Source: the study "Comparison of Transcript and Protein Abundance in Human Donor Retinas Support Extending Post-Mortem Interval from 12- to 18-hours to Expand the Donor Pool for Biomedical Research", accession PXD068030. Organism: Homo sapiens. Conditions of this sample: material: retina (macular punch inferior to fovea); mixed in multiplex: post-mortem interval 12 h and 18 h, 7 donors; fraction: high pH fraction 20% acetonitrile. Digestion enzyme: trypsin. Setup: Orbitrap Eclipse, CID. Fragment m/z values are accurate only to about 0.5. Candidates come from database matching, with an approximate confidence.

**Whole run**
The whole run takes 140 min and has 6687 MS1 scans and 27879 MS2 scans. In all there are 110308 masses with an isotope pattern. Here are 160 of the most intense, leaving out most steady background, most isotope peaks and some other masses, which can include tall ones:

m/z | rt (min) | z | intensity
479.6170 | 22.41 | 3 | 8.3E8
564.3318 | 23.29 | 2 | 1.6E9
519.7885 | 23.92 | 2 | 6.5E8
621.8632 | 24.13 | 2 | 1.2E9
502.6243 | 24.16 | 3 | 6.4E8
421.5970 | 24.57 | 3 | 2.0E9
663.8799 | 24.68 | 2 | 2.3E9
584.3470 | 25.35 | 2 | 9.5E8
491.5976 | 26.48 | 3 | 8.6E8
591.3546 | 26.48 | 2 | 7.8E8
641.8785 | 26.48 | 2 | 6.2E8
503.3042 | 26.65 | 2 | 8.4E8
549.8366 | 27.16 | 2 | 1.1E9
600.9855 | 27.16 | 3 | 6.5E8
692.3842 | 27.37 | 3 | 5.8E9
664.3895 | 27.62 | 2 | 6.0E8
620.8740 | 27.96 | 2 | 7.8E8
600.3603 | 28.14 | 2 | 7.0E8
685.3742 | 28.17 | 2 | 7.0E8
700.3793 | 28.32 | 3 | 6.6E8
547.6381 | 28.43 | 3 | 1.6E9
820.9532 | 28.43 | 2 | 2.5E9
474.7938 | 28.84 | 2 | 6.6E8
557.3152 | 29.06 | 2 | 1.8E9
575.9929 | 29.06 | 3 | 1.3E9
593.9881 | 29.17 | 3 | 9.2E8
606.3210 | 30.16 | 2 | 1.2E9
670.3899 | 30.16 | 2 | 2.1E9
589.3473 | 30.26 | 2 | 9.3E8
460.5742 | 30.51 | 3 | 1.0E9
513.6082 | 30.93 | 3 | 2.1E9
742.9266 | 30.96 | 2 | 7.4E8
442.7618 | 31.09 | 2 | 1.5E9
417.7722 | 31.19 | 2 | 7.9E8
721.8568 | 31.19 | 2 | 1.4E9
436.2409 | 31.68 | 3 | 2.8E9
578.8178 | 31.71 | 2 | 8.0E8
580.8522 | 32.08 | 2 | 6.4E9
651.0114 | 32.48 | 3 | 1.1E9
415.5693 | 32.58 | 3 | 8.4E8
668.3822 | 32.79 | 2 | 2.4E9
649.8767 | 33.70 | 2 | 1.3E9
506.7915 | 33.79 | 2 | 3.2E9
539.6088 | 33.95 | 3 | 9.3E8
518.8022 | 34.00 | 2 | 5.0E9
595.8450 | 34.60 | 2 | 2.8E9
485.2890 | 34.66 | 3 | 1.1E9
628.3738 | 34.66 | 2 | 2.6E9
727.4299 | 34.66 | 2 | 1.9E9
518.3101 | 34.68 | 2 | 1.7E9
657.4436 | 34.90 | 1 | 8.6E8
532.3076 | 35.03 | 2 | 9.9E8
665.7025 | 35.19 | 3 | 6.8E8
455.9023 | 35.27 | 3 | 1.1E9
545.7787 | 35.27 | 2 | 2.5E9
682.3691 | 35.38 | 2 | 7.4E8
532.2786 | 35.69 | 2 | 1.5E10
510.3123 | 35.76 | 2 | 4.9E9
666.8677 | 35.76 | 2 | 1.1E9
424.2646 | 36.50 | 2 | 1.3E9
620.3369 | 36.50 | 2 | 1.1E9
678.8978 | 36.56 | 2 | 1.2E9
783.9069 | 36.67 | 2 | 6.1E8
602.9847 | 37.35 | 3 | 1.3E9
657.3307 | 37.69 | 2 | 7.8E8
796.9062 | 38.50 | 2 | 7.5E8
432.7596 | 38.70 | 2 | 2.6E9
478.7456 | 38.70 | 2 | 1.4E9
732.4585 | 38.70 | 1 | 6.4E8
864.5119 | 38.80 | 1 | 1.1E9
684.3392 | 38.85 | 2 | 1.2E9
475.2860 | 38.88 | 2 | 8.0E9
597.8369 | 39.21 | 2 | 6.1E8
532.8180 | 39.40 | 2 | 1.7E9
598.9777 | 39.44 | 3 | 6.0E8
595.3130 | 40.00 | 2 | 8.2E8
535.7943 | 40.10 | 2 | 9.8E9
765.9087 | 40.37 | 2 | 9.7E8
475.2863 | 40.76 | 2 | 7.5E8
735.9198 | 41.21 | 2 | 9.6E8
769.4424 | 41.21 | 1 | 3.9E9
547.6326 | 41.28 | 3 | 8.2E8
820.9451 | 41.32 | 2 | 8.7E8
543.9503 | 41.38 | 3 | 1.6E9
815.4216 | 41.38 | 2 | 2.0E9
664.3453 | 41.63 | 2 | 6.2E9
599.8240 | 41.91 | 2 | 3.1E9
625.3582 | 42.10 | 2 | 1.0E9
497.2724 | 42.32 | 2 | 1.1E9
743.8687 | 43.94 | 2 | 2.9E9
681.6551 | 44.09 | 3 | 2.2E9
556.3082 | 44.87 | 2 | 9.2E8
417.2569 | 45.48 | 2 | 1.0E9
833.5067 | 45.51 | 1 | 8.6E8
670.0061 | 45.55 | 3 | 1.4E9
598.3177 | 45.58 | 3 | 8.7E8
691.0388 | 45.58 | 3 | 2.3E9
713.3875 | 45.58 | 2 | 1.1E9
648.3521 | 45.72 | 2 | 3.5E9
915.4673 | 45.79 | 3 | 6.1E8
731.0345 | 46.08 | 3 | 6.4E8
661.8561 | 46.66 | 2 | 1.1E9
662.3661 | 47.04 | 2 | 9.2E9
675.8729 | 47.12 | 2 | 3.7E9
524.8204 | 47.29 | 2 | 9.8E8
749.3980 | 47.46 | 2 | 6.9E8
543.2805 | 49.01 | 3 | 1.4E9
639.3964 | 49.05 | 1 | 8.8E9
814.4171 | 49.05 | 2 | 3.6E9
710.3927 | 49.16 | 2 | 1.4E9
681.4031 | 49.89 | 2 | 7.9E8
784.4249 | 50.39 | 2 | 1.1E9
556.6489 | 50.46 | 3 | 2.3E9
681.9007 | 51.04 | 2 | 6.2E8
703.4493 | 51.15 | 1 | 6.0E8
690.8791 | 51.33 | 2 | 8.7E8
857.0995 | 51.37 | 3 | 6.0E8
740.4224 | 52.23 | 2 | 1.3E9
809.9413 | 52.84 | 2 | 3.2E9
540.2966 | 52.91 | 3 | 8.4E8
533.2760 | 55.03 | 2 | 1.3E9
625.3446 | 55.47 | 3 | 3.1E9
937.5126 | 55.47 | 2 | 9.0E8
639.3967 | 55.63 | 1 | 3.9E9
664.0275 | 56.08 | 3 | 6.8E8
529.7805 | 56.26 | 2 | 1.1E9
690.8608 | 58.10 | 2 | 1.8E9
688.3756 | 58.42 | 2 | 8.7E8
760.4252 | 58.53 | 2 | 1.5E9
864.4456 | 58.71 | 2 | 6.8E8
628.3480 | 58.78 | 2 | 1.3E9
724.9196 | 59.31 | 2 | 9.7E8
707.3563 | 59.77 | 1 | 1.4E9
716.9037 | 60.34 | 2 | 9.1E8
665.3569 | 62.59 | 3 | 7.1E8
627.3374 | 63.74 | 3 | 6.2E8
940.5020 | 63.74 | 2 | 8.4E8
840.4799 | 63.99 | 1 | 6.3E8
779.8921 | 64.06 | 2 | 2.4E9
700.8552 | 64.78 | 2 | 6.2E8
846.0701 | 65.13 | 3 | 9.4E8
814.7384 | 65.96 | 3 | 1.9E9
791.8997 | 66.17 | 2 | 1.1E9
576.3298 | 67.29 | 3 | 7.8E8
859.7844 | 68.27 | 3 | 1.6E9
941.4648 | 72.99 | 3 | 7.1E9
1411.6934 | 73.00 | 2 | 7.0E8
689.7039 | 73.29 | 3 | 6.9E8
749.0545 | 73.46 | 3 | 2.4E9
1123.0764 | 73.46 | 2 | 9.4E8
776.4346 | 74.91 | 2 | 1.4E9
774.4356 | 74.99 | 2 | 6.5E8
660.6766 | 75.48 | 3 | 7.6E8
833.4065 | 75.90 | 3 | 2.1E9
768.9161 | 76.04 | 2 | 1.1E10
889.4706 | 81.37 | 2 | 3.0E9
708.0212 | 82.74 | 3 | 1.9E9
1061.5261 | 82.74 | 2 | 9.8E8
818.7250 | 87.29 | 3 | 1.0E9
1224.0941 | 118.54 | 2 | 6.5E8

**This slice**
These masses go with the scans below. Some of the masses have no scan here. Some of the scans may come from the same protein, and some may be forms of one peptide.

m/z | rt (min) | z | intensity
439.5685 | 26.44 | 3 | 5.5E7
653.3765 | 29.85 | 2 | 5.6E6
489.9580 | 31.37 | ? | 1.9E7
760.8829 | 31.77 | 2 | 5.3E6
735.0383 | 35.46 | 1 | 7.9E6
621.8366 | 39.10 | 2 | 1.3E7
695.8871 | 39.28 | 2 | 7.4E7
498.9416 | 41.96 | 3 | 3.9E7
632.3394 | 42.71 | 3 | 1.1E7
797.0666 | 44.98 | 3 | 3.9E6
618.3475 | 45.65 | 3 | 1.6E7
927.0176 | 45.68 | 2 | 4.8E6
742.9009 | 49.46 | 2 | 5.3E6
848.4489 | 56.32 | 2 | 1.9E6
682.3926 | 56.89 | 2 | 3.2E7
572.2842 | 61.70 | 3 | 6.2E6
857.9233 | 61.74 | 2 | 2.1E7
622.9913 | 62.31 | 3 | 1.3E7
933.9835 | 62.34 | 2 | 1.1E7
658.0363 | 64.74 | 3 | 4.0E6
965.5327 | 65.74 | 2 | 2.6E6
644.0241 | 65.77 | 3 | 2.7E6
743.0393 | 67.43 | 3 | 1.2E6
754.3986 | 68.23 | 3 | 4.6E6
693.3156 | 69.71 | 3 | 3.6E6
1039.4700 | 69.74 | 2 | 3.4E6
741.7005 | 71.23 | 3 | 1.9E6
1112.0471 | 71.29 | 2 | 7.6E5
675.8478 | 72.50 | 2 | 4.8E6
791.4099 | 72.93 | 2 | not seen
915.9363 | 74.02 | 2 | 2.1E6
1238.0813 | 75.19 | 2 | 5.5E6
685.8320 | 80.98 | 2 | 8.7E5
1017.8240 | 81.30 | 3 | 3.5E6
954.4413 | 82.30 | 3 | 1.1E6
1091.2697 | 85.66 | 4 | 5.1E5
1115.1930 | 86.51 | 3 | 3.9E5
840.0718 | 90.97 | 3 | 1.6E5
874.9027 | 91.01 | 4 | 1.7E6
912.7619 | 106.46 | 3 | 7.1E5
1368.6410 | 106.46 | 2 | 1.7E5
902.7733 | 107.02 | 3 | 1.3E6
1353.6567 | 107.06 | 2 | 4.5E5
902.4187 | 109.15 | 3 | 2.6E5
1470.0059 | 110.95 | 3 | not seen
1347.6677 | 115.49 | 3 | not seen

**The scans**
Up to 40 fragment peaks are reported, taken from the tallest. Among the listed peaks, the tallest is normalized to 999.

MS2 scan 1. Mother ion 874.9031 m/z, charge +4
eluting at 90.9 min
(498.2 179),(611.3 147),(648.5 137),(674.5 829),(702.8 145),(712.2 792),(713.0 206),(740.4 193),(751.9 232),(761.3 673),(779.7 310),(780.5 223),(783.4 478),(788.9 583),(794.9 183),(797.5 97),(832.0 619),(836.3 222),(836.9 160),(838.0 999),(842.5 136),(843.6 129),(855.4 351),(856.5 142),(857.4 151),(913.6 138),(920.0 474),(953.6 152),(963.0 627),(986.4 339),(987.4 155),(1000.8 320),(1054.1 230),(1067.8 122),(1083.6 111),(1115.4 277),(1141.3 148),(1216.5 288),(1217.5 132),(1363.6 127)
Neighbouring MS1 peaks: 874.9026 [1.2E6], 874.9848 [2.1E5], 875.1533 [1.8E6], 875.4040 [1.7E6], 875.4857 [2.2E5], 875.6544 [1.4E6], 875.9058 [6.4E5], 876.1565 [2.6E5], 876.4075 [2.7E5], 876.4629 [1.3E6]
Labelled peaks:
498.2: y3 +C(+57.02)YR
611.3: y4 +L
740.4: y5 +E
855.4: y6 +D
986.4: y7 +M
1115.4: y8 +E
1216.5: y9 +T
1363.6: y10 +F
913.6: y14++
953.6: b14++
674.5: b15+++ +D
1067.8: b16++ +L
712.2: b16+++
1141.3: b17++ +F
761.3: b17+++
794.9: b18+++ +T
838.0: b19+++ +E
920.0: b21+++ +MD
963.0: b22+++ +E
1000.8: b23+++ +L
1054.1: b24+++ +C(+57.02)
856.5: y6 M+1
987.4: y7 M+1
1217.5: y9 M+1
Best match: (+304.21)-ILGTEDDDEEHIPHDLFTEMDELC(+57.02)YR, probability 99%
Protein: Sodium bicarbonate cotransporter 3 (SLC4A7, Q9Y6M7)

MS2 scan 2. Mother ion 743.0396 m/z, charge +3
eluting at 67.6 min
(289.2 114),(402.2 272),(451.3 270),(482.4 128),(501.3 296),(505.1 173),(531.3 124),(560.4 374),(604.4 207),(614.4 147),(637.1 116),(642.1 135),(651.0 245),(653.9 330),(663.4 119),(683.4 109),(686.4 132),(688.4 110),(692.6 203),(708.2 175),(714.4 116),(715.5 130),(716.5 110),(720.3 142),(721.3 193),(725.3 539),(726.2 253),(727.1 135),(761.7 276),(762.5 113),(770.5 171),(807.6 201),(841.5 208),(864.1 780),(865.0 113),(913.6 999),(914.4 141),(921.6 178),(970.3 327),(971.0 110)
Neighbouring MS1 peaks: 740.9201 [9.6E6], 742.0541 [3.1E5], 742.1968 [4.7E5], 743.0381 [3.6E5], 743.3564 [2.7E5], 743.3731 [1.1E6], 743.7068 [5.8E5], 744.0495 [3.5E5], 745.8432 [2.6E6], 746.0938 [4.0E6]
Labelled peaks:
289.2: y2 +NR
402.2: y3 +L
501.3: y4 +V
614.4: y5 +I
921.6: y7 +C(+57.02)F
720.3: b4
604.4: b8++
653.9: b9++ +V
807.6: b11++ +C(+57.02)F
864.1: b12++ +I
913.6: b13++ +V
970.3: b14++ +L
Best match: (+304.21)-AQSENEEDVC(+57.02)FIVLNR, probability 90%
Protein: PDZ domain-containing protein 2 (PDZD2, O15018)

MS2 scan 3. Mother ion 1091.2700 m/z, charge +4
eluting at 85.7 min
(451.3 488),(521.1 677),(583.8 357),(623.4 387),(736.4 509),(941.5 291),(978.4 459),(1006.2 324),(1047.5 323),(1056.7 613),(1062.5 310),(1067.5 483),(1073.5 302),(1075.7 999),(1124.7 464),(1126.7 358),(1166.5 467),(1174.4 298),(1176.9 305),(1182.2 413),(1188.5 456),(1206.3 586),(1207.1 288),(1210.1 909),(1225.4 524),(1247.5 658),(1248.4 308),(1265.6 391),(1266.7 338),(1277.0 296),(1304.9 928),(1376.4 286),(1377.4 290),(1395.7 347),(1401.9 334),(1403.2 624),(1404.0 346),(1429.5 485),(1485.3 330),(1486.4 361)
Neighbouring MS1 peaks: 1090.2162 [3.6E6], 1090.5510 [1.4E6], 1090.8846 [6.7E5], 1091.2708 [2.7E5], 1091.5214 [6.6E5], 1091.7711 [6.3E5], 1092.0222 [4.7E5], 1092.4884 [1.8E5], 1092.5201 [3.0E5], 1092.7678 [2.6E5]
Labelled peaks:
451.3: y1 +K(+304.21)
623.4: y3 +GD
1124.7: y17++
1206.3: y18++ +Y
1277.0: y31+++
1067.5: b7
1166.5: b8 +V
1265.6: b9 +V
1176.9: b18++
1429.5: b23++
1304.9: b32+++
736.4: b4 or y4
1126.7: y7 or b17++
1266.7: b9 M+1
Best match: (+304.21)-DDSNESDVVESLDEIYHTGTFAQIHEM(+15.99)QDLGDK(+304.21), probability 90%
Protein: Lon protease homolog, mitochondrial (LONP1, P36776)

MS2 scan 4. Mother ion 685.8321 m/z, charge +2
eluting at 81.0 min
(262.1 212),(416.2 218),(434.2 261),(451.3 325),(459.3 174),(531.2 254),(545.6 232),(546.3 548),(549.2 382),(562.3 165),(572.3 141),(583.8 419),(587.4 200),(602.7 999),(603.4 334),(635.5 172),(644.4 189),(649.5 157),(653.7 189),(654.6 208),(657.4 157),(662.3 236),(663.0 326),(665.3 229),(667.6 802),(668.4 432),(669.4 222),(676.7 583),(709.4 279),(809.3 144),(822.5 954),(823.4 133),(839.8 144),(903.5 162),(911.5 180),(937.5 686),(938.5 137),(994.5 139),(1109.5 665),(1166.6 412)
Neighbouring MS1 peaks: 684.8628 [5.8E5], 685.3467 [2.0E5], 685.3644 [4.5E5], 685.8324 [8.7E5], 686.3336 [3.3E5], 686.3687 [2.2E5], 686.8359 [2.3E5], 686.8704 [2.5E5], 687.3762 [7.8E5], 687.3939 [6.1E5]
Labelled peaks:
262.1: y2 +GW
549.2: y5 +DGD
662.3: y6 +L
809.3: y7 +F
937.5: y8 +Q
562.3: b2 +(+304.21)-EQ
709.4: b3 +F
822.5: b4 +L
994.5: b6 +DG
1109.5: b7 +D
1166.6: b8 +G
416.2: y4-H2O
531.2: y5-H2O
644.4: y6-H2O
434.2: y4 or b1
676.7: precursor-H2O++
823.4: b4 M+1
938.5: y8 M+1
Best match: (+304.21)-EQFLDGDGW, probability 99%
Protein: Calreticulin (CALR, P27797)

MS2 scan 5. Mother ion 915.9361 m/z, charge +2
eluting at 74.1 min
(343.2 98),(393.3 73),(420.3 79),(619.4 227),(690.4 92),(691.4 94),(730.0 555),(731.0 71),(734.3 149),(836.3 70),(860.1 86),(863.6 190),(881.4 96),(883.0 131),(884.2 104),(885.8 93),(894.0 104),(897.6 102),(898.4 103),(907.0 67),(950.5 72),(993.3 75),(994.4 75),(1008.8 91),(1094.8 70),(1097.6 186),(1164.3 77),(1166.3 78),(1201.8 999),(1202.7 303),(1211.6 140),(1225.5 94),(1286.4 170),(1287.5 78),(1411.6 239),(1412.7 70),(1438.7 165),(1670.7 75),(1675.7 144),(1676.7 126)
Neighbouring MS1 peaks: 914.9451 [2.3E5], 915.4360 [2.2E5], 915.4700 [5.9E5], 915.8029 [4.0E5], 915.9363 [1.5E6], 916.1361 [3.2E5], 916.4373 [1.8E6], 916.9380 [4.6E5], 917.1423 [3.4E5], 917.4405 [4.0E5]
Labelled peaks:
393.3: y3 +FAR
734.3: y6 +PED
881.4: y7 +F
1225.5: y10 +TGW
1411.6: y12 +GE
420.3: b1 +(+304.21)-D
950.5: b6
1097.6: b7 +F
1438.7: b10 +PED
907.0: precursor-H2O++
1412.7: y12 M+1
Best match: (+304.21)-DGETGWFPEDFAR, probability 90%
Protein: Rho guanine nucleotide exchange factor 16 (ARHGEF16, Q5VV41)

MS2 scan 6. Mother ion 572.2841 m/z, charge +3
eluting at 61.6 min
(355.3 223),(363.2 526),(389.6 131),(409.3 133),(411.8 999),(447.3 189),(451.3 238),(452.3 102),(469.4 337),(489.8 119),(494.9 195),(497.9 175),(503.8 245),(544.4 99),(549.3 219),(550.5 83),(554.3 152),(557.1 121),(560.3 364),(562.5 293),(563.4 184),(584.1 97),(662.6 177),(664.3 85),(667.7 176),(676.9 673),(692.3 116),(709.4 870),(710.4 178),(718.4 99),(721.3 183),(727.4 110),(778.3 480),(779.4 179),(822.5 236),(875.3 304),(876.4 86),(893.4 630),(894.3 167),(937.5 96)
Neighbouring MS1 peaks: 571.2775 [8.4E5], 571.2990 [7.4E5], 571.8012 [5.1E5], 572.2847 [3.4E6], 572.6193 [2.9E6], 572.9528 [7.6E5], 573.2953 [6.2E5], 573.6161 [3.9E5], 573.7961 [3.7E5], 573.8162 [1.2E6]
Relative to scan 4, the neutral mass is about 344.18 Da heavier. Recurring here: that scan's b2, b3 and b4. Moved by the same mass: that scan's y5 to 893.4 (y8 here).
Labelled peaks:
363.2: y3 +TSR
549.3: y4 +W
721.3: y6 +DG
778.3: y7 +G
389.6: y7++
893.4: y8 +D
447.3: y8++
503.8: y9++ +L
562.5: b2 +(+304.21)-EQ
709.4: b3 +F
822.5: b4 +L
411.8: b4++
937.5: b5 +D
469.4: b5++
497.9: b6++ +G
584.1: b8++ +DG
676.9: b9++ +W
727.4: b10++ +T
494.9: y9-H2O++
718.4: b10-H2O++
550.5: y4 M+1
710.4: b3 M+1
779.4: y7 M+1
894.3: y8 M+1
Best match: (+304.21)-EQFLDGDGWTSR, probability 99%
Protein: Calreticulin (CALR, P27797)

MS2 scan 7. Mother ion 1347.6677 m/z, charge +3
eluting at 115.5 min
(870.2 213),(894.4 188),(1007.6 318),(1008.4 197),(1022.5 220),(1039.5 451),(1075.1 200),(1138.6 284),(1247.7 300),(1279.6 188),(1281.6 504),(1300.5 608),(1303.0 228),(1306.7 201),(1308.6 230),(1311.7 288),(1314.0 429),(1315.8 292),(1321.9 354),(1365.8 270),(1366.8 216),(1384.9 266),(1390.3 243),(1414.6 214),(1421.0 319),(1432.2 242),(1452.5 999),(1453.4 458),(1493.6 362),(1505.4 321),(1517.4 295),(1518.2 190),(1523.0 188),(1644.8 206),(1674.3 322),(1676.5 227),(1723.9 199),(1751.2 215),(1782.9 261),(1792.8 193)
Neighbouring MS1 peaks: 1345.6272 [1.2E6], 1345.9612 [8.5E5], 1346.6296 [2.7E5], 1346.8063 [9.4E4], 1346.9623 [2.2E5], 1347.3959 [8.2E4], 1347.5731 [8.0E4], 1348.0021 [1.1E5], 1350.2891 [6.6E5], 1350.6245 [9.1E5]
Labelled peaks:
1039.5: y6
1138.6: y7 +V
1365.8: y9 +NL
1432.2: y22++
894.4: b5
1007.6: b6 +I
1792.8: b13
1075.1: b16++ +NEI
1452.5: b23++
1022.5: y6-NH3
1008.4: b6 M+1
1366.8: y9 M+1
Best match: (+304.21)-QM(+15.99)GQEIGNELDEQNEIIDDLANLVENTDEK(+304.21), probability 90%
Protein: Syntaxin-8 (STX8, Q9UNK0)

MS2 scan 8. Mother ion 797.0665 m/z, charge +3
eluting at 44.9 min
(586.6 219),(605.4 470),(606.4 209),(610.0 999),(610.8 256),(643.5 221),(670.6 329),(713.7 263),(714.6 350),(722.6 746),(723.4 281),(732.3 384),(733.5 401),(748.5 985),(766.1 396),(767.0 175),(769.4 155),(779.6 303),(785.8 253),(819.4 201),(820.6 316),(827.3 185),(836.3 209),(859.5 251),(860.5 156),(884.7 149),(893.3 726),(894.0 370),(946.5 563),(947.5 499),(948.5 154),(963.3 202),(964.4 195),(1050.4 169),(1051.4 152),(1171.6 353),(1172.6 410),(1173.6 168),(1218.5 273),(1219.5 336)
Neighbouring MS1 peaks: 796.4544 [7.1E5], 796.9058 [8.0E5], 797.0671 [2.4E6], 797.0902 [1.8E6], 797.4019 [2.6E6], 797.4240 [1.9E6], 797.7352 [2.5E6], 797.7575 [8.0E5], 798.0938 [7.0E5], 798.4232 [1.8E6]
Labelled peaks:
732.3: y6
819.4: y7 +S
963.3: y9 +GS
1050.4: y10 +S
1218.5: y12 +PA
610.0: y12++
722.6: y14++ +PQ
766.1: y15++ +S
859.5: b6
946.5: b7 +S
1171.6: b9 +PQ
670.6: b11++ +PA
785.8: b14++ +SGS
733.5: b13-H2O++
820.6: b15-H2O++
860.5: b6 M+1
Best match: (+304.21)-LIAGAESPQPASGSSPSEEDR, probability 90%
Protein: Protein kinase C epsilon type (PRKCE, Q02156)

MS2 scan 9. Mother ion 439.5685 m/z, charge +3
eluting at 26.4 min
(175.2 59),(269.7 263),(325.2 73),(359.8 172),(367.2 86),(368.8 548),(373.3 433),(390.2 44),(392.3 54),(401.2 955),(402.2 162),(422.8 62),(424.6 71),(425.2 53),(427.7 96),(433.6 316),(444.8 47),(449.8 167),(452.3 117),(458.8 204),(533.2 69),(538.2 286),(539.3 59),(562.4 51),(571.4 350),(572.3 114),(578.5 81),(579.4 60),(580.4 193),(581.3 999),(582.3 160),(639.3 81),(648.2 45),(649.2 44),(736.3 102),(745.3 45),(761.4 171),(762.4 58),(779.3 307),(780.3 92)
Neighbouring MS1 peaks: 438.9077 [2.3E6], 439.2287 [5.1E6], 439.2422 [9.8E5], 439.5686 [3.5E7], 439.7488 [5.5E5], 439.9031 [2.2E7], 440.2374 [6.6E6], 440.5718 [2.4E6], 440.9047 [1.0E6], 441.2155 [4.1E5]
Labelled peaks:
175.2: y1 +R
401.2: y3 +PE
538.2: y4 +H
269.7: y4++
639.3: y5 +T
736.3: y6 +P
368.8: y6++
452.3: b1 +(+304.21)-F
581.3: b2 +E
779.3: b4 +PT
390.2: b4++
458.8: b5++ +H
359.8: y6-H2O++
761.4: b4-H2O
449.8: b5-H2O++
402.2: y3 M+1
539.3: y4 M+1
582.3: b2 M+1
762.4: b4-H2O M+1
780.3: b4 M+1
Best match: (+304.21)-FEPTHPER, probability 99%
Protein: Sodium bicarbonate cotransporter 3 (SLC4A7, Q9Y6M7)

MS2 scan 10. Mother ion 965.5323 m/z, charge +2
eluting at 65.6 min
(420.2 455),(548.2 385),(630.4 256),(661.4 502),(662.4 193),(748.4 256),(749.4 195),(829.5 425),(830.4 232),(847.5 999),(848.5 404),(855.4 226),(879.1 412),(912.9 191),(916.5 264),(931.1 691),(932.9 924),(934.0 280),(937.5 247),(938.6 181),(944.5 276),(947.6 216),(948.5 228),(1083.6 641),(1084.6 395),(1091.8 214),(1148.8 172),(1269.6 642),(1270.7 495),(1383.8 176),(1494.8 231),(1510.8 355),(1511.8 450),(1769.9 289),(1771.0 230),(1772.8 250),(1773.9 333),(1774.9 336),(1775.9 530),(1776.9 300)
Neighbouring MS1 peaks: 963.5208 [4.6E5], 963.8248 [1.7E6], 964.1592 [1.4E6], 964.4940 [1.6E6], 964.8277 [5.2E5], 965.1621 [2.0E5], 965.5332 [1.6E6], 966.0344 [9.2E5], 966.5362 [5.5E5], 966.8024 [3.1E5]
Labelled peaks:
630.4: y5
1083.6: y9
1269.6: y11 +SV
1510.8: y13 +QI
420.2: b1 +(+304.21)-D
548.2: b2 +Q
661.4: b3 +I
748.4: b4 +S
847.5: b5 +V
855.4: y7-H2O
829.5: b5-H2O
662.4: b3 M+1
848.5: b5 M+1
1084.6: y9 M+1
1270.7: y11 M+1
Best match: (+304.21)-DQISVLPNEQDLVR, probability 90%
Protein: C-Jun-amino-terminal kinase-interacting protein 4 (SPAG9, O60271)

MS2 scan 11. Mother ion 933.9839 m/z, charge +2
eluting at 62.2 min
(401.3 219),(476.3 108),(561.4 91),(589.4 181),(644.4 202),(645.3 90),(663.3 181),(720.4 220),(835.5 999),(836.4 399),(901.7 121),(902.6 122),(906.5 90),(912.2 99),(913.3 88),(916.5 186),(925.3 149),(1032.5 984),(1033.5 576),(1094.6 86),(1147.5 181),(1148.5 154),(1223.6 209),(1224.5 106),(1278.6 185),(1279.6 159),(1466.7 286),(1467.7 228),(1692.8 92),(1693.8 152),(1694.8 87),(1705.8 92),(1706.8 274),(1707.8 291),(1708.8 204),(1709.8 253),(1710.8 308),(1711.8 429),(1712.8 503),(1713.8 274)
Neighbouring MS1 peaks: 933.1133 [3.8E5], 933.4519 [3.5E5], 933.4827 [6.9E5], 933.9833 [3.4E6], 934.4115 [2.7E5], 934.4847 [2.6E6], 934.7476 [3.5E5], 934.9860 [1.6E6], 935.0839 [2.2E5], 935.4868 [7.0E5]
Labelled peaks:
401.3: y3 +LIR
644.4: y5 +QD
1032.5: y9
1147.5: y10 +D
1278.6: y11 +M
476.3: b2 +(+304.21)-GN
589.4: b3 +L
720.4: b4 +M
835.5: b5 +D
1094.6: b8 +TSA
1223.6: b9 +E
1466.7: b11 +QD
1692.8: b13 +LI
561.4: a3
925.3: precursor-H2O++
645.3: y5 M+1
836.4: b5 M+1
1033.5: y9 M+1
1148.5: y10 M+1
1224.5: b9 M+1
1279.6: y11 M+1
1467.7: b11 M+1
Best match: (+304.21)-GNLMDTSAEQDLIR, probability 99%
Protein: BBSome complex member BBS2 (BBS2, Q9BXC9)

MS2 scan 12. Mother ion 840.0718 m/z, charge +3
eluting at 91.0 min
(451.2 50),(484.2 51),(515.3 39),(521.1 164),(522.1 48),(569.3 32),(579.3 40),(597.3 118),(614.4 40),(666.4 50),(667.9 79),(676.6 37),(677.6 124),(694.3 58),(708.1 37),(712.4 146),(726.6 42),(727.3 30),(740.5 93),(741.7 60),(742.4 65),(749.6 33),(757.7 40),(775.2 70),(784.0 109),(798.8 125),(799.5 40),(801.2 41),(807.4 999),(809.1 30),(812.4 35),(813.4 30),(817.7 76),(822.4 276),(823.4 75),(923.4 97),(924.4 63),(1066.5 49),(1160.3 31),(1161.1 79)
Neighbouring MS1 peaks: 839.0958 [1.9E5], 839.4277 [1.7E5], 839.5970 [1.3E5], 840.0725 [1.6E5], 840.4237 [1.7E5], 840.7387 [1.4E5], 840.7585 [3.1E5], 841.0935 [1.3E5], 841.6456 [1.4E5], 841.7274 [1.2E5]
Labelled peaks: none made
Best match: unknown

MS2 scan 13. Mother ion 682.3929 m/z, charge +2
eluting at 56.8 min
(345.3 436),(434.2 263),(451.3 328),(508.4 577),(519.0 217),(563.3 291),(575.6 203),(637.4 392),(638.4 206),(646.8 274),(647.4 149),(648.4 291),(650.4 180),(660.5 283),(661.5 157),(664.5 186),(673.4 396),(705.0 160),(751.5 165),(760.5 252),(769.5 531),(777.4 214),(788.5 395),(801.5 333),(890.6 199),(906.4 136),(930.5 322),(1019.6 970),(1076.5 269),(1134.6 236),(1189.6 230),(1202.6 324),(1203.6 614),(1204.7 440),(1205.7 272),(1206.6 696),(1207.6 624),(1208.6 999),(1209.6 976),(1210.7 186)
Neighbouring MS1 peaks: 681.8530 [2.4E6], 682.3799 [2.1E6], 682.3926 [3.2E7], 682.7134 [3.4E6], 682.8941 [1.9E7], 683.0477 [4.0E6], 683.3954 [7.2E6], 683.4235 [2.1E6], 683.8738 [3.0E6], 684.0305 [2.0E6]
Labelled peaks:
345.3: y3 +GIR
801.5: y7
930.5: y8 +E
434.2: b1 +(+304.21)-E
563.3: b2 +E
777.4: b4 +LT
890.6: b5 +L
1019.6: b6 +E
1076.5: b7 +G
1189.6: b8 +I
648.4: a3
673.4: precursor-H2O++
Best match: (+304.21)-EELTLEGIR, probability 98%
Protein: Eukaryotic initiation factor 4A-I (EIF4A1, P60842)

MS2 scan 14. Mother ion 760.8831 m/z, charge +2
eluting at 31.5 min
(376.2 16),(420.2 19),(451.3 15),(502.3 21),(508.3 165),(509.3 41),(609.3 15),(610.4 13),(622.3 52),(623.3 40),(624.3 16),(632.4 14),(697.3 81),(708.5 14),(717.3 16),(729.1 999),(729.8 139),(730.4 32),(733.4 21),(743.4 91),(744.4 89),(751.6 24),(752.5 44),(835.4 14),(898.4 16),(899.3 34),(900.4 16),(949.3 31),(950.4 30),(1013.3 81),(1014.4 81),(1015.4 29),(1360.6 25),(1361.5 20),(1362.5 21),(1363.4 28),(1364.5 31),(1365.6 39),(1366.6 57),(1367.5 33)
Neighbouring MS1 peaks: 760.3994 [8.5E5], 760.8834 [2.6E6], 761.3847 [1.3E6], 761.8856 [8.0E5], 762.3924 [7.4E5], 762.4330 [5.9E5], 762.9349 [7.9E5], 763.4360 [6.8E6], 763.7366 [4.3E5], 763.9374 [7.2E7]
Labelled peaks:
451.3: y1 +K(+304.21)
508.3: y2 +G
899.3: y5 +EM(+15.99)N(+0.98)
1014.4: y6 +D
376.2: b1 +(+304.21)-A
622.3: b3 +MD
898.4: b5 +EM(+15.99)
1013.3: b6 +N(+0.98)
733.4: b4-H2O
509.3: y2 M+1
900.4: y5 M+1
1015.4: y6 M+1
Best match: (+304.21)-AMDEM(+15.99)N(+0.98)GK(+304.21), probability 98%
Protein: Heterogeneous nuclear ribonucleoprotein R (HNRNPR, O43390)

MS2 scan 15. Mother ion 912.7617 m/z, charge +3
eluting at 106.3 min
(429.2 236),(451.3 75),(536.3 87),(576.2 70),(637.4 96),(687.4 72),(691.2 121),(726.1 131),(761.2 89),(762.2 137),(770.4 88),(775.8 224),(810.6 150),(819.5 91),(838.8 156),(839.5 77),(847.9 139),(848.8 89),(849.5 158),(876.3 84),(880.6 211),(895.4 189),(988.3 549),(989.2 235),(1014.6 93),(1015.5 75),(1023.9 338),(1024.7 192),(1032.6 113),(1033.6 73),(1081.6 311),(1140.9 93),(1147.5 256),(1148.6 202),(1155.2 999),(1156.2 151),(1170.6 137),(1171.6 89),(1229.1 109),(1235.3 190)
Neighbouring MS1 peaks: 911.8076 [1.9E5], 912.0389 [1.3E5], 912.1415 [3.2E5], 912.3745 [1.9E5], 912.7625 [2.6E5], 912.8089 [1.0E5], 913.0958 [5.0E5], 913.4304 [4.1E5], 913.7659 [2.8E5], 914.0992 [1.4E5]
Labelled peaks:
429.2: y3 +C(+57.02)SY
576.2: y4 +F
691.2: y5 +D
762.2: y6 +A
1032.6: b6
1147.5: b7 +D
687.4: b9++ +PE
761.2: b10++ +F
810.6: b11++ +V
988.3: b14++ +QQV
1023.9: b15++ +A
1014.6: b15-H2O++ or b6-H2O
1033.6: b6 M+1
1148.6: b7 M+1
Best match: (+304.21)-LQDEELDPEFVQQVADFC(+57.02)SY, probability 90%
Protein: Guanylate-binding protein 1 (GBP1, P32455) (or a close relative)

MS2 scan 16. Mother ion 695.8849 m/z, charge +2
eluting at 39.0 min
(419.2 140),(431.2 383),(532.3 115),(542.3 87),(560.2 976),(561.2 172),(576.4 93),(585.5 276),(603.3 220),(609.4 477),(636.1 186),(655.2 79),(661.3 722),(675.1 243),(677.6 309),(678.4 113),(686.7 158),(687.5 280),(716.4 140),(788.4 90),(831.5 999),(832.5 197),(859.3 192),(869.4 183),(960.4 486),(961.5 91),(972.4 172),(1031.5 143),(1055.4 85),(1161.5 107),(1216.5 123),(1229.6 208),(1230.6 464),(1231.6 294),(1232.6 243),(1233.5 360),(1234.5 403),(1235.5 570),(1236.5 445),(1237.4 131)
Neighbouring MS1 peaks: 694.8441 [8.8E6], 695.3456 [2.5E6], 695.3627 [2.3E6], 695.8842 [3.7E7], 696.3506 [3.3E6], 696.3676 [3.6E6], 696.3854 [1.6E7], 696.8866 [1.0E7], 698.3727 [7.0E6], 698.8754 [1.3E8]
Labelled peaks:
431.2: y4
560.2: y5 +E
675.1: y6 +D
788.4: y7 +L
859.3: y8 +A
972.4: y9 +L
419.2: b1 +(+304.21)-N
532.3: b2 +L
603.3: b3 +A
716.4: b4 +L
831.5: b5 +D
960.4: b6 +E
1031.5: b7 +A
1216.5: b9 +GQ
542.3: y5-H2O
686.7: precursor-H2O++
561.2: y5 M+1
832.5: b5 M+1
961.5: b6 M+1
Best match: (+304.21)-NLALDEAGQR, probability 99%
Protein: Plasma membrane ascorbate-dependent reductase CYBRD1 (CYBRD1, Q53TN4)

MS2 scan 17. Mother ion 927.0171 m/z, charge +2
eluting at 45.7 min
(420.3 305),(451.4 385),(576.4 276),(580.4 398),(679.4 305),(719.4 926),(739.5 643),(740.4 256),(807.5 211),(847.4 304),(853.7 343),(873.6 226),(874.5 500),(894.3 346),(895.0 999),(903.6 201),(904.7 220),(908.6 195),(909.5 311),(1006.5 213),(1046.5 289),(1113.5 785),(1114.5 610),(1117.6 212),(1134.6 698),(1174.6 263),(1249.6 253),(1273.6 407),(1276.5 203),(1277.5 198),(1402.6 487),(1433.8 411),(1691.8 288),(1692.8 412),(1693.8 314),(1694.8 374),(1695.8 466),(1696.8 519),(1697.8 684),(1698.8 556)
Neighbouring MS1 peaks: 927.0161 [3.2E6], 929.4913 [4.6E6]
Labelled peaks:
451.4: y1 +K(+304.21)
580.4: y2 +E
679.4: y3 +V
807.5: y4 +Q
1006.5: y6 +AQ
1134.6: y7 +Q
1249.6: y8 +D
1433.8: y10 +AL
420.3: b1 +(+304.21)-D
719.4: b4 +ALD
847.4: b5 +Q
1046.5: b7 +AQ
1174.6: b8 +Q
1273.6: b9 +V
1402.6: b10 +E
1117.6: y7-NH3
576.4: a3
Best match: (+304.21)-DALDQAQQVEK(+304.21), probability 99%
Protein: CAP-Gly domain-containing linker protein 2 (CLIP2, Q9UDT6)

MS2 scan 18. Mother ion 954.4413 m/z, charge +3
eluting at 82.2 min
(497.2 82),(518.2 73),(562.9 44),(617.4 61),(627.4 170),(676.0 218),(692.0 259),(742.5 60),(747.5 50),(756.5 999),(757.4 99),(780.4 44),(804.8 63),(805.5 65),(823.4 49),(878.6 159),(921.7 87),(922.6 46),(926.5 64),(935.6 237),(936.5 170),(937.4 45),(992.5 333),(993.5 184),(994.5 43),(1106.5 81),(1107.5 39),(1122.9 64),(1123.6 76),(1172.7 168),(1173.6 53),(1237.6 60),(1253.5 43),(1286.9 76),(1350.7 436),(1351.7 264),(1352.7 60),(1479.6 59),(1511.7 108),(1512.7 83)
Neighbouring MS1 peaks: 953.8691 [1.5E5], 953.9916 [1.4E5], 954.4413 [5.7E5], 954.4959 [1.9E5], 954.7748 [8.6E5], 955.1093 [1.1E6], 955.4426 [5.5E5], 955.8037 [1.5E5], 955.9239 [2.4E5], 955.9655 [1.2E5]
Labelled peaks:
518.2: y4
617.4: y5 +V
780.4: y6 +Y
992.5: y8 +PD
1106.5: y9 +N
1350.7: y11 +PF
676.0: y11++
1479.6: y12 +E
562.9: b7++
692.0: b9++ +EE
1511.7: b10 +E
756.5: b10++
935.6: b13++ +PFN
1172.7: b17++
1286.9: b19++ +EV
747.5: b10-H2O++
497.2: b6++ or y8++
627.4: y10++ or b8++
878.6: b12++ or b5
1107.5: y9 M+1
1351.7: y11 M+1
1512.7: b10 M+1
Best match: (+304.21)-AHFFADMEEEPFNPDYVEVDR, probability 99%
Protein: Chromodomain-helicase-DNA-binding protein 9 (CHD9, Q3L8U1)

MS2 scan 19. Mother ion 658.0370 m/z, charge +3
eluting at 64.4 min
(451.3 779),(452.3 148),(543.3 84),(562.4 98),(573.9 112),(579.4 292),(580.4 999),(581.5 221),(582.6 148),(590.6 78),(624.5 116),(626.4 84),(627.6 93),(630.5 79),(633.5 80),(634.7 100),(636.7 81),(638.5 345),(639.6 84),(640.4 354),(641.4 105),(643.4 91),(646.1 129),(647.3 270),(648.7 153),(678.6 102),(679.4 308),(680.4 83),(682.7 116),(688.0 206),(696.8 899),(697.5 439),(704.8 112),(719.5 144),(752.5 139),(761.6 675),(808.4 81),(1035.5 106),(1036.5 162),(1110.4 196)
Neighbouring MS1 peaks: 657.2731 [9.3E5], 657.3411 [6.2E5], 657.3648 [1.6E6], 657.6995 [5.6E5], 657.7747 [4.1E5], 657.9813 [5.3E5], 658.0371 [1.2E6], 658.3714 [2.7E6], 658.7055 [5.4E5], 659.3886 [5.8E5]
Labelled peaks:
451.3: y1 +K(+304.21)
580.4: y2 +E
679.4: y3 +V
808.4: y4 +E
647.3: b11++
696.8: b12++ +V
761.6: b13++ +E
573.9: b10-H2O++
638.5: b11-H2O++
688.0: b12-H2O++
752.5: b13-H2O++
562.4: y7++ or y2-H2O
452.3: y1 M+1
581.5: y2 M+1
680.4: y3 M+1
Best match: LLHEVQELTTEVEK(+304.21), probability 80%
Protein: Dynactin subunit 2 (DCTN2, Q13561), if the peptide is right

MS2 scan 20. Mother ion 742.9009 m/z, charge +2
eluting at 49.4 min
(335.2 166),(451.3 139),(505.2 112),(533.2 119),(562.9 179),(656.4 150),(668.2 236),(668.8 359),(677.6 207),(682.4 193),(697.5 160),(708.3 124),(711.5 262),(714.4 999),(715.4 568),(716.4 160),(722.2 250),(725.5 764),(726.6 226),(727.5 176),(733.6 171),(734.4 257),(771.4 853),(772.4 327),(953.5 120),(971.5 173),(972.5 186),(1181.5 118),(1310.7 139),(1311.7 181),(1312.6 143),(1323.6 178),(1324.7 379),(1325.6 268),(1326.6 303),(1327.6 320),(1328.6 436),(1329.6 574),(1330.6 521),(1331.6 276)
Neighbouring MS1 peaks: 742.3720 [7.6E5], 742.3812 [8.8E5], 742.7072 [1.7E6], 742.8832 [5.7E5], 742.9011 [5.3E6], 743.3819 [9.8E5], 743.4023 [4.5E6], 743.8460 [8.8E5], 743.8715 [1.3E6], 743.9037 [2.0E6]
Labelled peaks:
714.4: y6
656.4: b3 +(+304.21)-STY
771.4: b4 +D
971.5: b6 +LS
1181.5: b8 +PI
1310.7: b9 +E
697.5: y6-NH3
953.5: b6-H2O
715.4: y6 M+1
772.4: b4 M+1
Best match: (+304.21)-STYDLSPIER, probability 99%
Protein: Protein RD3 (RD3, Q7Z3Z2)

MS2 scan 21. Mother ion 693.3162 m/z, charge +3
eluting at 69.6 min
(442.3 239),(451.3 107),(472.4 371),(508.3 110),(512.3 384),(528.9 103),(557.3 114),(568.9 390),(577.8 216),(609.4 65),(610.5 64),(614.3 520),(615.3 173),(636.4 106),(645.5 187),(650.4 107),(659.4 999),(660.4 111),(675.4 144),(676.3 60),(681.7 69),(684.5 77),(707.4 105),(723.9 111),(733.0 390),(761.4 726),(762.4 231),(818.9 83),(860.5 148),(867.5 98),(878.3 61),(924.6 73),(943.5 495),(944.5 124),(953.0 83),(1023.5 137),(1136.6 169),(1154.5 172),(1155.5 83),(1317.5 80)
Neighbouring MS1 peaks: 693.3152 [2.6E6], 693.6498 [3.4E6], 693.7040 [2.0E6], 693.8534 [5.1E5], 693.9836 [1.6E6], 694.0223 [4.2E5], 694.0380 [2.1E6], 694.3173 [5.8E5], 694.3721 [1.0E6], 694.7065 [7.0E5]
Labelled peaks:
442.3: y4
557.3: y5 +D
614.3: y6 +G
924.6: y8 +YF
707.4: b3 +(+304.21)-C(+57.02)EL
1154.5: b7
577.8: b7++
1317.5: b8 +Y
659.4: b8++
733.0: b9++ +F
818.9: b11++ +GD
568.9: b7-H2O++
650.4: b8-H2O++
723.9: b9-H2O++
943.5: b14-H2O++
761.4: y7 or b10++
867.5: b4 or b12++
615.3: y6 M+1
1155.5: b7 M+1
Best match: (+304.21)-C(+57.02)ELC(+57.02)DDGYFGDPLGR, probability 99%
Protein: Laminin subunit gamma-1 (LAMC1, P11047)

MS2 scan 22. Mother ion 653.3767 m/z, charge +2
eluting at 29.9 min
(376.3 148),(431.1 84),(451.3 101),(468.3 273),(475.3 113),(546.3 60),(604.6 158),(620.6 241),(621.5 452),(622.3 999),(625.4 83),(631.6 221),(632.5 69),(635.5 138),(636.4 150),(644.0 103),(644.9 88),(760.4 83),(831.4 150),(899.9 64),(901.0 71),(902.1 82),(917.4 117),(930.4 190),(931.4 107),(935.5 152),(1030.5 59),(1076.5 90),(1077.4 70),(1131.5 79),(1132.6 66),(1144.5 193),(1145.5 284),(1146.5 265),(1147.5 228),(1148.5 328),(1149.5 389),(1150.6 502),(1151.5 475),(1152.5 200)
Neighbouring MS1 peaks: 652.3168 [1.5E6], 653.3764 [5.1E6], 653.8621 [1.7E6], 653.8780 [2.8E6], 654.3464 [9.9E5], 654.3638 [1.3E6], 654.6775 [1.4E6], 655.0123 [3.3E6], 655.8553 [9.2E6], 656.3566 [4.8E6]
Labelled peaks:
760.4: y7
831.4: y8 +A
930.4: y9 +V
376.3: b1 +(+304.21)-A
475.3: b2 +V
546.3: b3 +A
917.4: b7
1030.5: b8 +L
1131.5: b9 +T
931.4: y9 M+1
1132.6: b9 M+1
Best match: (+304.21)-AVAGQGELTR, probability 90%
Protein: Cingulin (CGN, Q9P2M7)

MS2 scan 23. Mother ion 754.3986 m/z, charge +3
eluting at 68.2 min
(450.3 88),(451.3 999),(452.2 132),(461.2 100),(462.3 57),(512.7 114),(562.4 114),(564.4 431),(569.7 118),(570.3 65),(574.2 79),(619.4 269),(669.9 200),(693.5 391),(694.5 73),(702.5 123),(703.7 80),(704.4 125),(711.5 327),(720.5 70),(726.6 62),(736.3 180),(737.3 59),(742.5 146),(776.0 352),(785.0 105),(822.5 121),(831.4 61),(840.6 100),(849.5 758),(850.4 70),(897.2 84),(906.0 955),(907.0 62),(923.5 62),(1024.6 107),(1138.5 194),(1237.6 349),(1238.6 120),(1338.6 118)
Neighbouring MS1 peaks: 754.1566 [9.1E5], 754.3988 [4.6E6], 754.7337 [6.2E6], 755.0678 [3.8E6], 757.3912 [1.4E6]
Labelled peaks:
451.3: y1 +K(+304.21)
564.4: y2 +L
693.5: y3 +E
822.5: y4 +E
923.5: y5 +T
1024.6: y6 +T
512.7: y6++
562.4: y7++ +V
1138.5: b8
569.7: b8++
1237.6: b9 +V
1338.6: b10 +T
669.9: b10++
720.5: b11++ +T
785.0: b12++ +E
849.5: b13++ +E
906.0: b14++ +L
711.5: b11-H2O++
776.0: b12-H2O++
840.6: b13-H2O++
897.2: b14-H2O++
619.4: a3 or b9++
452.2: y1 M+1
694.5: y3 M+1
1238.6: b9 M+1
Best match: (+304.21)-IDNDGDGFVTTEELK(+304.21), probability 99%
Protein: Reticulocalbin-1 (RCN1, Q15293)

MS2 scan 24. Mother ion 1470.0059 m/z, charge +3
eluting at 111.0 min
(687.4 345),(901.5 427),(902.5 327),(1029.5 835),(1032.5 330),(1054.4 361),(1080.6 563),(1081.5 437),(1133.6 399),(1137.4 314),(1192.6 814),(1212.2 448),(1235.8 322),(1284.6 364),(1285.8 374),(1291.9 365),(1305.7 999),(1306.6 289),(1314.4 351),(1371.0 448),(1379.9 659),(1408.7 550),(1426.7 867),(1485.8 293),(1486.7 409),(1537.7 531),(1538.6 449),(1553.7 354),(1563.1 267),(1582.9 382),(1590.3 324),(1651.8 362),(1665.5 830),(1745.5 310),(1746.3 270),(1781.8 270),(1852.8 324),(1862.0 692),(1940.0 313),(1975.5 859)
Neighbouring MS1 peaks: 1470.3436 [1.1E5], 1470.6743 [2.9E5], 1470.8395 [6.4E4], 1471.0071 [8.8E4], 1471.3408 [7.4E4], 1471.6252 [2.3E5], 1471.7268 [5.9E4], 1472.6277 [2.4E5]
Labelled peaks:
687.4: y7
901.5: y9 +DV
1032.5: y10 +M
1133.6: y11 +T
1537.7: y15
1781.8: y17 +MI
1852.8: y18 +A
1291.9: y25++
1563.1: y31++
1080.6: b7
1284.6: b9 +GF
1485.8: b12 +GGS
1582.9: b13 +P
1940.0: b16 +DEL
1314.4: b23++
1379.9: b24++ +M
1212.2: b21-H2O++
1745.5: b31-H2O++
1081.5: b7 M+1
1538.6: y15 M+1
Best match: (+304.21)-EQC(+57.02)DGSVGFGGSPDELGETTLDAMIMDGTTMDVGAVGDLR, probability 90%
Protein: N(4)-(beta-N-acetylglucosaminyl)-L-asparaginase (AGA, P20933)

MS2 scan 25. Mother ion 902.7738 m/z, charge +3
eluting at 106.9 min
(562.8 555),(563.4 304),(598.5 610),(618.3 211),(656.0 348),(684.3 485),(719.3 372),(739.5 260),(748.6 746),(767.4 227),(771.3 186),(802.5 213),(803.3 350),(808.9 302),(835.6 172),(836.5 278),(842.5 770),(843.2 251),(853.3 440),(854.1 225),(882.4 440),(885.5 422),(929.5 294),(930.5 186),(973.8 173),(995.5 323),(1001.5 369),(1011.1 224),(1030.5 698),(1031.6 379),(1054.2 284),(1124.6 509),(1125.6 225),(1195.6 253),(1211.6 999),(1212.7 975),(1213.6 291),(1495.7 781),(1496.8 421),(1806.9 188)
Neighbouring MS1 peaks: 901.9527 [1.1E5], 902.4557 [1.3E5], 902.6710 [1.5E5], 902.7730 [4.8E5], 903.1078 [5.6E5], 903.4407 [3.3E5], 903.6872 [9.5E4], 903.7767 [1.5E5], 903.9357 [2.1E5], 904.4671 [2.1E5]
Labelled peaks:
803.3: y6
1001.5: y8 +TP
1211.6: y10 +PL
767.4: b4
882.4: b5 +D
995.5: b6 +L
1124.6: b7 +E
1195.6: b8 +A
656.0: b9++ +D
684.3: b10++ +G
1495.7: b11 +Q
748.6: b11++
853.3: b13++ +PL
1806.9: b14 +T
739.5: b11-H2O++ or a4
1125.6: b7 M+1
1496.8: b11 M+1
Best match: (+304.21)-DFSLDLEADGQPLTPDEYLTY, probability 90%
Protein: Guanylate-binding protein 1 (GBP1, P32455)

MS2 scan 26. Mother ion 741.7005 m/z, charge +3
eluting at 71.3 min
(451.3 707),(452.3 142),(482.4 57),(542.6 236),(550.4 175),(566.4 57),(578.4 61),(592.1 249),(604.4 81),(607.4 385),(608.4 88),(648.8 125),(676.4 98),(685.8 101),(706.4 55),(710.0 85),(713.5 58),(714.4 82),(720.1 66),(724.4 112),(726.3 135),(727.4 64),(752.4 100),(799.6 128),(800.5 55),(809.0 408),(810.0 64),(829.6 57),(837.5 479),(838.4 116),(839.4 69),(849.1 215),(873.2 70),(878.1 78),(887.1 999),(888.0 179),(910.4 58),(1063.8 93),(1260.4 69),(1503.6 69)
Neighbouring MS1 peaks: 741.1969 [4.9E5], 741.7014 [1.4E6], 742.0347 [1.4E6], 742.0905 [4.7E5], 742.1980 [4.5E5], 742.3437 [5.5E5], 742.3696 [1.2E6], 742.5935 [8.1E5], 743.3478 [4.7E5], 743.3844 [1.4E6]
Labelled peaks:
451.3: y1 +K(+304.21)
550.4: y2 +V
607.4: y3 +G
482.4: y7++
604.4: y9++ +ML
1260.4: b11
1503.6: b14 +GEG
752.4: b14++
809.0: b15++ +L
837.5: b16++ +G
706.4: b7-H2O
887.1: y14++ or b17++
452.3: y1 M+1
608.4: y3 M+1
Best match: TGYESGEYEMLGEGLGVK(+304.21), probability 90%
Protein: Dynactin subunit 2 (DCTN2, Q13561)

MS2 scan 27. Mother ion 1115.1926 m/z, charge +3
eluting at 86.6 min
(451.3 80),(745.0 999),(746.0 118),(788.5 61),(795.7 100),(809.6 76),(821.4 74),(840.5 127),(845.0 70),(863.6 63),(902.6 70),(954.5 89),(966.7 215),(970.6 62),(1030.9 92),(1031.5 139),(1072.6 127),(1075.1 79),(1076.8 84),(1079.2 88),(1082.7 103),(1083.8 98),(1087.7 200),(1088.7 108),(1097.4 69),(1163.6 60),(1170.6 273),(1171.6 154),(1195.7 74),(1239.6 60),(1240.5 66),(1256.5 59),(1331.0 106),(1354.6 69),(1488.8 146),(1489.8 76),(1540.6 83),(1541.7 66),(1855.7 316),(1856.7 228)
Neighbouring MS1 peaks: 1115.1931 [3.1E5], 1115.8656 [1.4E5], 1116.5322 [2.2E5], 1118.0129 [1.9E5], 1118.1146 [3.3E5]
Labelled peaks:
451.3: y1 +K(+304.21)
840.5: y4 +PEY
954.5: y5 +N
1082.7: y6 +Q
1195.7: y7 +I
1488.8: y10 +PPV
745.0: y10++
809.6: y11++ +E
902.6: y12++ +W
1239.6: b7
1354.6: b8 +D
1540.6: b10 +GE
1855.7: b12 +WE
1075.1: b15++ +PPV
1489.8: y10 M+1
1541.7: b10 M+1
1856.7: b12 M+1
Best match: (+304.21)-EDWDEEMDGEWEPPVIQNPEYK(+304.21), probability 99%
Protein: Calreticulin (CALR, P27797)

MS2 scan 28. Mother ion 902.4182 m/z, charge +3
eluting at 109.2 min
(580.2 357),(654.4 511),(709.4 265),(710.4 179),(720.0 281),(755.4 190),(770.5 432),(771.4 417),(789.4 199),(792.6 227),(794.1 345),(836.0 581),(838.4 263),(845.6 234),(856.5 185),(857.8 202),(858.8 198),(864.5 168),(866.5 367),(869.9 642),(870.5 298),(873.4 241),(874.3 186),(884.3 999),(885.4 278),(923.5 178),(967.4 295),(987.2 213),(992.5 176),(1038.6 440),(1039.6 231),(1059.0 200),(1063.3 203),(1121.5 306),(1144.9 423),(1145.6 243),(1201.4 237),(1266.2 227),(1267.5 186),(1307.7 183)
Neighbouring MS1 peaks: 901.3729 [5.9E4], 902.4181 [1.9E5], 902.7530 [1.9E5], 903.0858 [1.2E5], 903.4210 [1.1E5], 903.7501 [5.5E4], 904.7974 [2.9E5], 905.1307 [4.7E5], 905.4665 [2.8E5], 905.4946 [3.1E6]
Labelled peaks:
580.2: y4
709.4: y5 +E
838.4: y6 +E
967.4: y7 +E
1038.6: y8 +A
1267.5: y10 +TQ
857.8: y13++ +EWM
987.2: y15++ +MQ
864.5: b5
992.5: b6 +Q
1121.5: b7 +E
1307.7: b8 +W
720.0: b9++ +M
770.5: b10++ +T
869.9: b12++ +QA
1144.9: b16++
1266.2: b18++ +LE
1039.6: y8 M+1
Best match: (+304.21)-DLAEMQEWMTQAEEEYLER, probability 99%
Protein: Utrophin (UTRN, P46939)

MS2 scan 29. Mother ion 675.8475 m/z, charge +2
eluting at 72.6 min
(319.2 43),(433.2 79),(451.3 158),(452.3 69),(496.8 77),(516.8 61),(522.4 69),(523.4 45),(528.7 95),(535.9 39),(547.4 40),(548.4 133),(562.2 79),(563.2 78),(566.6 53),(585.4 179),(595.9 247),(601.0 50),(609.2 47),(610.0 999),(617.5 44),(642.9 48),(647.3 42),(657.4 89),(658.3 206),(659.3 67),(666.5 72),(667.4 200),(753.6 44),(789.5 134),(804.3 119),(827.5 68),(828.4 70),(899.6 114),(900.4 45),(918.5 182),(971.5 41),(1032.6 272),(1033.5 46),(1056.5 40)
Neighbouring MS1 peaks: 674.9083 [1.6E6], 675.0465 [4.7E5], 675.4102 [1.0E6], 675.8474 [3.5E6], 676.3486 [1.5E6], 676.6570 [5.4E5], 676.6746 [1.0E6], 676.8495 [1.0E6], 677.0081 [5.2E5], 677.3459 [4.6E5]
Labelled peaks:
319.2: y2 +WN
433.2: y3 +N
562.2: y4 +E
789.5: b4
918.5: b5 +E
1032.6: b6 +N
658.3: y5-NH3 or b3-H2O
1033.5: b6 M+1
Best match: (+304.21)-EEILENWN, probability 98%
Protein: Reticulocalbin-1 (RCN1, Q15293)

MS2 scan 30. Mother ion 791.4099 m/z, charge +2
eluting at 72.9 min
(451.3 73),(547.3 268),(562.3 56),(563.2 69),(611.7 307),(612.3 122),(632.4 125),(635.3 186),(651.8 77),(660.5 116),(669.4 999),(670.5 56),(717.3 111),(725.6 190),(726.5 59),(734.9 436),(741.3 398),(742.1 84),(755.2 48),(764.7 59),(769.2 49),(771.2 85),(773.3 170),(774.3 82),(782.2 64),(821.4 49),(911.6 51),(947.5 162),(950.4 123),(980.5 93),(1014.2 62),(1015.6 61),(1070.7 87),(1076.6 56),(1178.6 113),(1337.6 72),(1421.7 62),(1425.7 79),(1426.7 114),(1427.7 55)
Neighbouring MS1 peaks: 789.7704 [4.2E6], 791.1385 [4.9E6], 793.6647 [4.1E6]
Labelled peaks:
635.3: y5
821.4: y7 +AD
950.4: y8 +E
1178.6: y10 +LD
632.4: b3 +(+304.21)-VLD
947.5: b6 +EAD
1076.6: b7 +E
Best match: (+304.21)-VLDEADEMLSR, probability 80%
Protein: Eukaryotic initiation factor 4A-I (EIF4A1, P60842) (or a close relative), if the peptide is right

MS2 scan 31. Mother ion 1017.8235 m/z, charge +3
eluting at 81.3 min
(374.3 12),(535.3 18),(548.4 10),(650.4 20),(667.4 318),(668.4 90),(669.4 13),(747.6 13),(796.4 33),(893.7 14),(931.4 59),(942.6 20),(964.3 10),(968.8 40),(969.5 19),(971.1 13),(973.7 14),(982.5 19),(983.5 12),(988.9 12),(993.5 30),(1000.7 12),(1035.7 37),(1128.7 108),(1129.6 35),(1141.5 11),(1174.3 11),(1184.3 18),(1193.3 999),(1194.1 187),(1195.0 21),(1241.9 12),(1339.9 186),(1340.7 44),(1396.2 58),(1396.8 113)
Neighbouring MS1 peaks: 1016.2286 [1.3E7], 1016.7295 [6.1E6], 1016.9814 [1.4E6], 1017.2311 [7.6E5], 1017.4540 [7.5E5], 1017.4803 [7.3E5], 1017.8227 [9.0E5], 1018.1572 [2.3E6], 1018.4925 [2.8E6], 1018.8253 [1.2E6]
Labelled peaks:
667.4: y6
796.4: y7 +E
942.6: b10++
1035.7: b12++ +GE
1128.7: b13++ +W
1193.3: b14++ +E
1339.9: b17++ +PPV
1396.2: b18++ +I
650.4: y6-NH3
668.4: y6 M+1
Best match: (+304.21)-K(+304.21)PEDWDEEMDGEWEPPVIQN, probability 90%
Protein: Calreticulin (CALR, P27797)

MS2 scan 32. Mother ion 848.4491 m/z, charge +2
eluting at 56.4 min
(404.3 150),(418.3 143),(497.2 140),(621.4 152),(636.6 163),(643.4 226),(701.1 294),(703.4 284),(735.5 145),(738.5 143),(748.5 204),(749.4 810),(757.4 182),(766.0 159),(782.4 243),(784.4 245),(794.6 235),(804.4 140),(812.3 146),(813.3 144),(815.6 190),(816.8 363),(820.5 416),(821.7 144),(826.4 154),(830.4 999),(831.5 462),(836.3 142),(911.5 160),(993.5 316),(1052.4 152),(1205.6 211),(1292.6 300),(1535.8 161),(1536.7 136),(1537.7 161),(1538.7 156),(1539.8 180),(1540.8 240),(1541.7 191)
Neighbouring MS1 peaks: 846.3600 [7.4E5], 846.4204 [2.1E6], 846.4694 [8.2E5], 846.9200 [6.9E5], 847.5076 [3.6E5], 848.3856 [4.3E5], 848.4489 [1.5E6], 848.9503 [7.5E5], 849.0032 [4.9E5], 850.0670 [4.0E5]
Labelled peaks:
993.5: y8
497.2: y8++
1205.6: y10 +PD
1292.6: y11 +S
404.3: b1 +(+304.21)-V
703.4: b4 +SPD
784.4: b5-H2O
Best match: (+304.21)-VSPDVNYEELAR, probability 30%
Protein: 26S proteasome regulatory subunit 6A (PSMC3, P17980), if the peptide is right

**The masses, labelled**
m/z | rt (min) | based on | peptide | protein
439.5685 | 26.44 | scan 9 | (+304.21)-FEPTHPER | SLC4A7
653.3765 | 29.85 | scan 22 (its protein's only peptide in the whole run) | (+304.21)-AVAGQGELTR | CGN (rests on one peptide)
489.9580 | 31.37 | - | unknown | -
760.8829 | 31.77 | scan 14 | (+304.21)-AMDEM(+15.99)N(+0.98)GK(+304.21) | HNRNPR
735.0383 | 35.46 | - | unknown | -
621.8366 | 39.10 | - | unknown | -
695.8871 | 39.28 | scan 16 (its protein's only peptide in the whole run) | (+304.21)-NLALDEAGQR | CYBRD1 (rests on one peptide)
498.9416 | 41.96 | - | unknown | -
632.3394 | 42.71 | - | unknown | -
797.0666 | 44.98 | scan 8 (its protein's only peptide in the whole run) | (+304.21)-LIAGAESPQPASGSSPSEEDR | PRKCE (rests on one peptide)
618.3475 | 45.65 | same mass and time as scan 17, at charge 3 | (+304.21)-DALDQAQQVEK(+304.21) | CLIP2
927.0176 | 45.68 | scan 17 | (+304.21)-DALDQAQQVEK(+304.21) | CLIP2
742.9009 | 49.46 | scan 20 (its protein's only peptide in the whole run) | (+304.21)-STYDLSPIER | RD3 (rests on one peptide)
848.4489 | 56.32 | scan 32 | (+304.21)-VSPDVNYEELAR (only a guess) | PSMC3, if the peptide is right
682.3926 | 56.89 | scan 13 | (+304.21)-EELTLEGIR | EIF4A1
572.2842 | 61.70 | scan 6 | (+304.21)-EQFLDGDGWTSR | CALR
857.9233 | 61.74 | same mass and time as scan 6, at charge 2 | (+304.21)-EQFLDGDGWTSR | CALR
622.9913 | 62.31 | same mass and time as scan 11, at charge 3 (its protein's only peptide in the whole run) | (+304.21)-GNLMDTSAEQDLIR | BBS2 (rests on one peptide)
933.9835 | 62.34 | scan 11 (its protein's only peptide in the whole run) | (+304.21)-GNLMDTSAEQDLIR | BBS2 (rests on one peptide)
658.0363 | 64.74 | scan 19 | LLHEVQELTTEVEK(+304.21) (uncertain) | DCTN2, if the peptide is right
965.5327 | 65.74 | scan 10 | (+304.21)-DQISVLPNEQDLVR | SPAG9
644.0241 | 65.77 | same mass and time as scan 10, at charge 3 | (+304.21)-DQISVLPNEQDLVR | SPAG9
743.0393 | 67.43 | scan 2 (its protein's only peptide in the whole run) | (+304.21)-AQSENEEDVC(+57.02)FIVLNR | PDZD2 (rests on one peptide)
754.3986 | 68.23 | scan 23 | (+304.21)-IDNDGDGFVTTEELK(+304.21) | RCN1
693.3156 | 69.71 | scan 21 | (+304.21)-C(+57.02)ELC(+57.02)DDGYFGDPLGR | LAMC1
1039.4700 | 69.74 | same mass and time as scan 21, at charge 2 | (+304.21)-C(+57.02)ELC(+57.02)DDGYFGDPLGR | LAMC1
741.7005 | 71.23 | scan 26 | TGYESGEYEMLGEGLGVK(+304.21) | DCTN2
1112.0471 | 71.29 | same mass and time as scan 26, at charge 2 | TGYESGEYEMLGEGLGVK(+304.21) | DCTN2
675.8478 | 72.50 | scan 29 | (+304.21)-EEILENWN | RCN1
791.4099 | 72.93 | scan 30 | (+304.21)-VLDEADEMLSR (uncertain) | EIF4A1 (or a close relative), if the peptide is right
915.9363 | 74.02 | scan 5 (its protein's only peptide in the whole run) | (+304.21)-DGETGWFPEDFAR | ARHGEF16 (rests on one peptide)
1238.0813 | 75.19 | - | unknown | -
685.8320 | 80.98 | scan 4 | (+304.21)-EQFLDGDGW | CALR
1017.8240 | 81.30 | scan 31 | (+304.21)-K(+304.21)PEDWDEEMDGEWEPPVIQN | CALR
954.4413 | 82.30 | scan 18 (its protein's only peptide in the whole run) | (+304.21)-AHFFADMEEEPFNPDYVEVDR | CHD9 (rests on one peptide)
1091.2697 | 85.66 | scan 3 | (+304.21)-DDSNESDVVESLDEIYHTGTFAQIHEM(+15.99)QDLGDK(+304.21) | LONP1
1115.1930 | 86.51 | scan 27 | (+304.21)-EDWDEEMDGEWEPPVIQNPEYK(+304.21) | CALR
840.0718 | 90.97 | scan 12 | unknown | -
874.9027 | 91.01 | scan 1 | (+304.21)-ILGTEDDDEEHIPHDLFTEMDELC(+57.02)YR | SLC4A7
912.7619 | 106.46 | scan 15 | (+304.21)-LQDEELDPEFVQQVADFC(+57.02)SY | GBP1 (or a close relative)
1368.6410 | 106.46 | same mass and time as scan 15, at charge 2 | (+304.21)-LQDEELDPEFVQQVADFC(+57.02)SY | GBP1 (or a close relative)
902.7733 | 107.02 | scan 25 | (+304.21)-DFSLDLEADGQPLTPDEYLTY | GBP1
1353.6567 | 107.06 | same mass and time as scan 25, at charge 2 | (+304.21)-DFSLDLEADGQPLTPDEYLTY | GBP1
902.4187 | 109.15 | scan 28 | (+304.21)-DLAEMQEWMTQAEEEYLER | UTRN
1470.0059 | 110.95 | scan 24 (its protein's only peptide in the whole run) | (+304.21)-EQC(+57.02)DGSVGFGGSPDELGETTLDAMIMDGTTMDVGAVGDLR | AGA (rests on one peptide)
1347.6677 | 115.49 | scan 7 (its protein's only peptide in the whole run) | (+304.21)-QM(+15.99)GQEIGNELDEQNEIIDDLANLVENTDEK(+304.21) | STX8 (rests on one peptide)

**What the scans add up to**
- Scans 1 and 9: 2 peptides of Sodium bicarbonate cotransporter 3 (SLC4A7, Q9Y6M7). These scans cover residues 97-122 and 891-898 of its 1214 residues.
- Scans 4, 6, 27 and 31: 4 peptides of Calreticulin (CALR, P27797). These scans cover residues 25-36 and 249-272 of its 417 residues.
- Scans 15 and 25: 2 peptides of Guanylate-binding protein 1 (GBP1, P32455). These scans cover residues 184-204 and 253-272 of its 592 residues. 1 of the peptides could also come from a close relative.
- Scans 23 and 29: 2 peptides of Reticulocalbin-1 (RCN1, Q15293). These scans cover residues 91-105 and 303-310 of its 331 residues.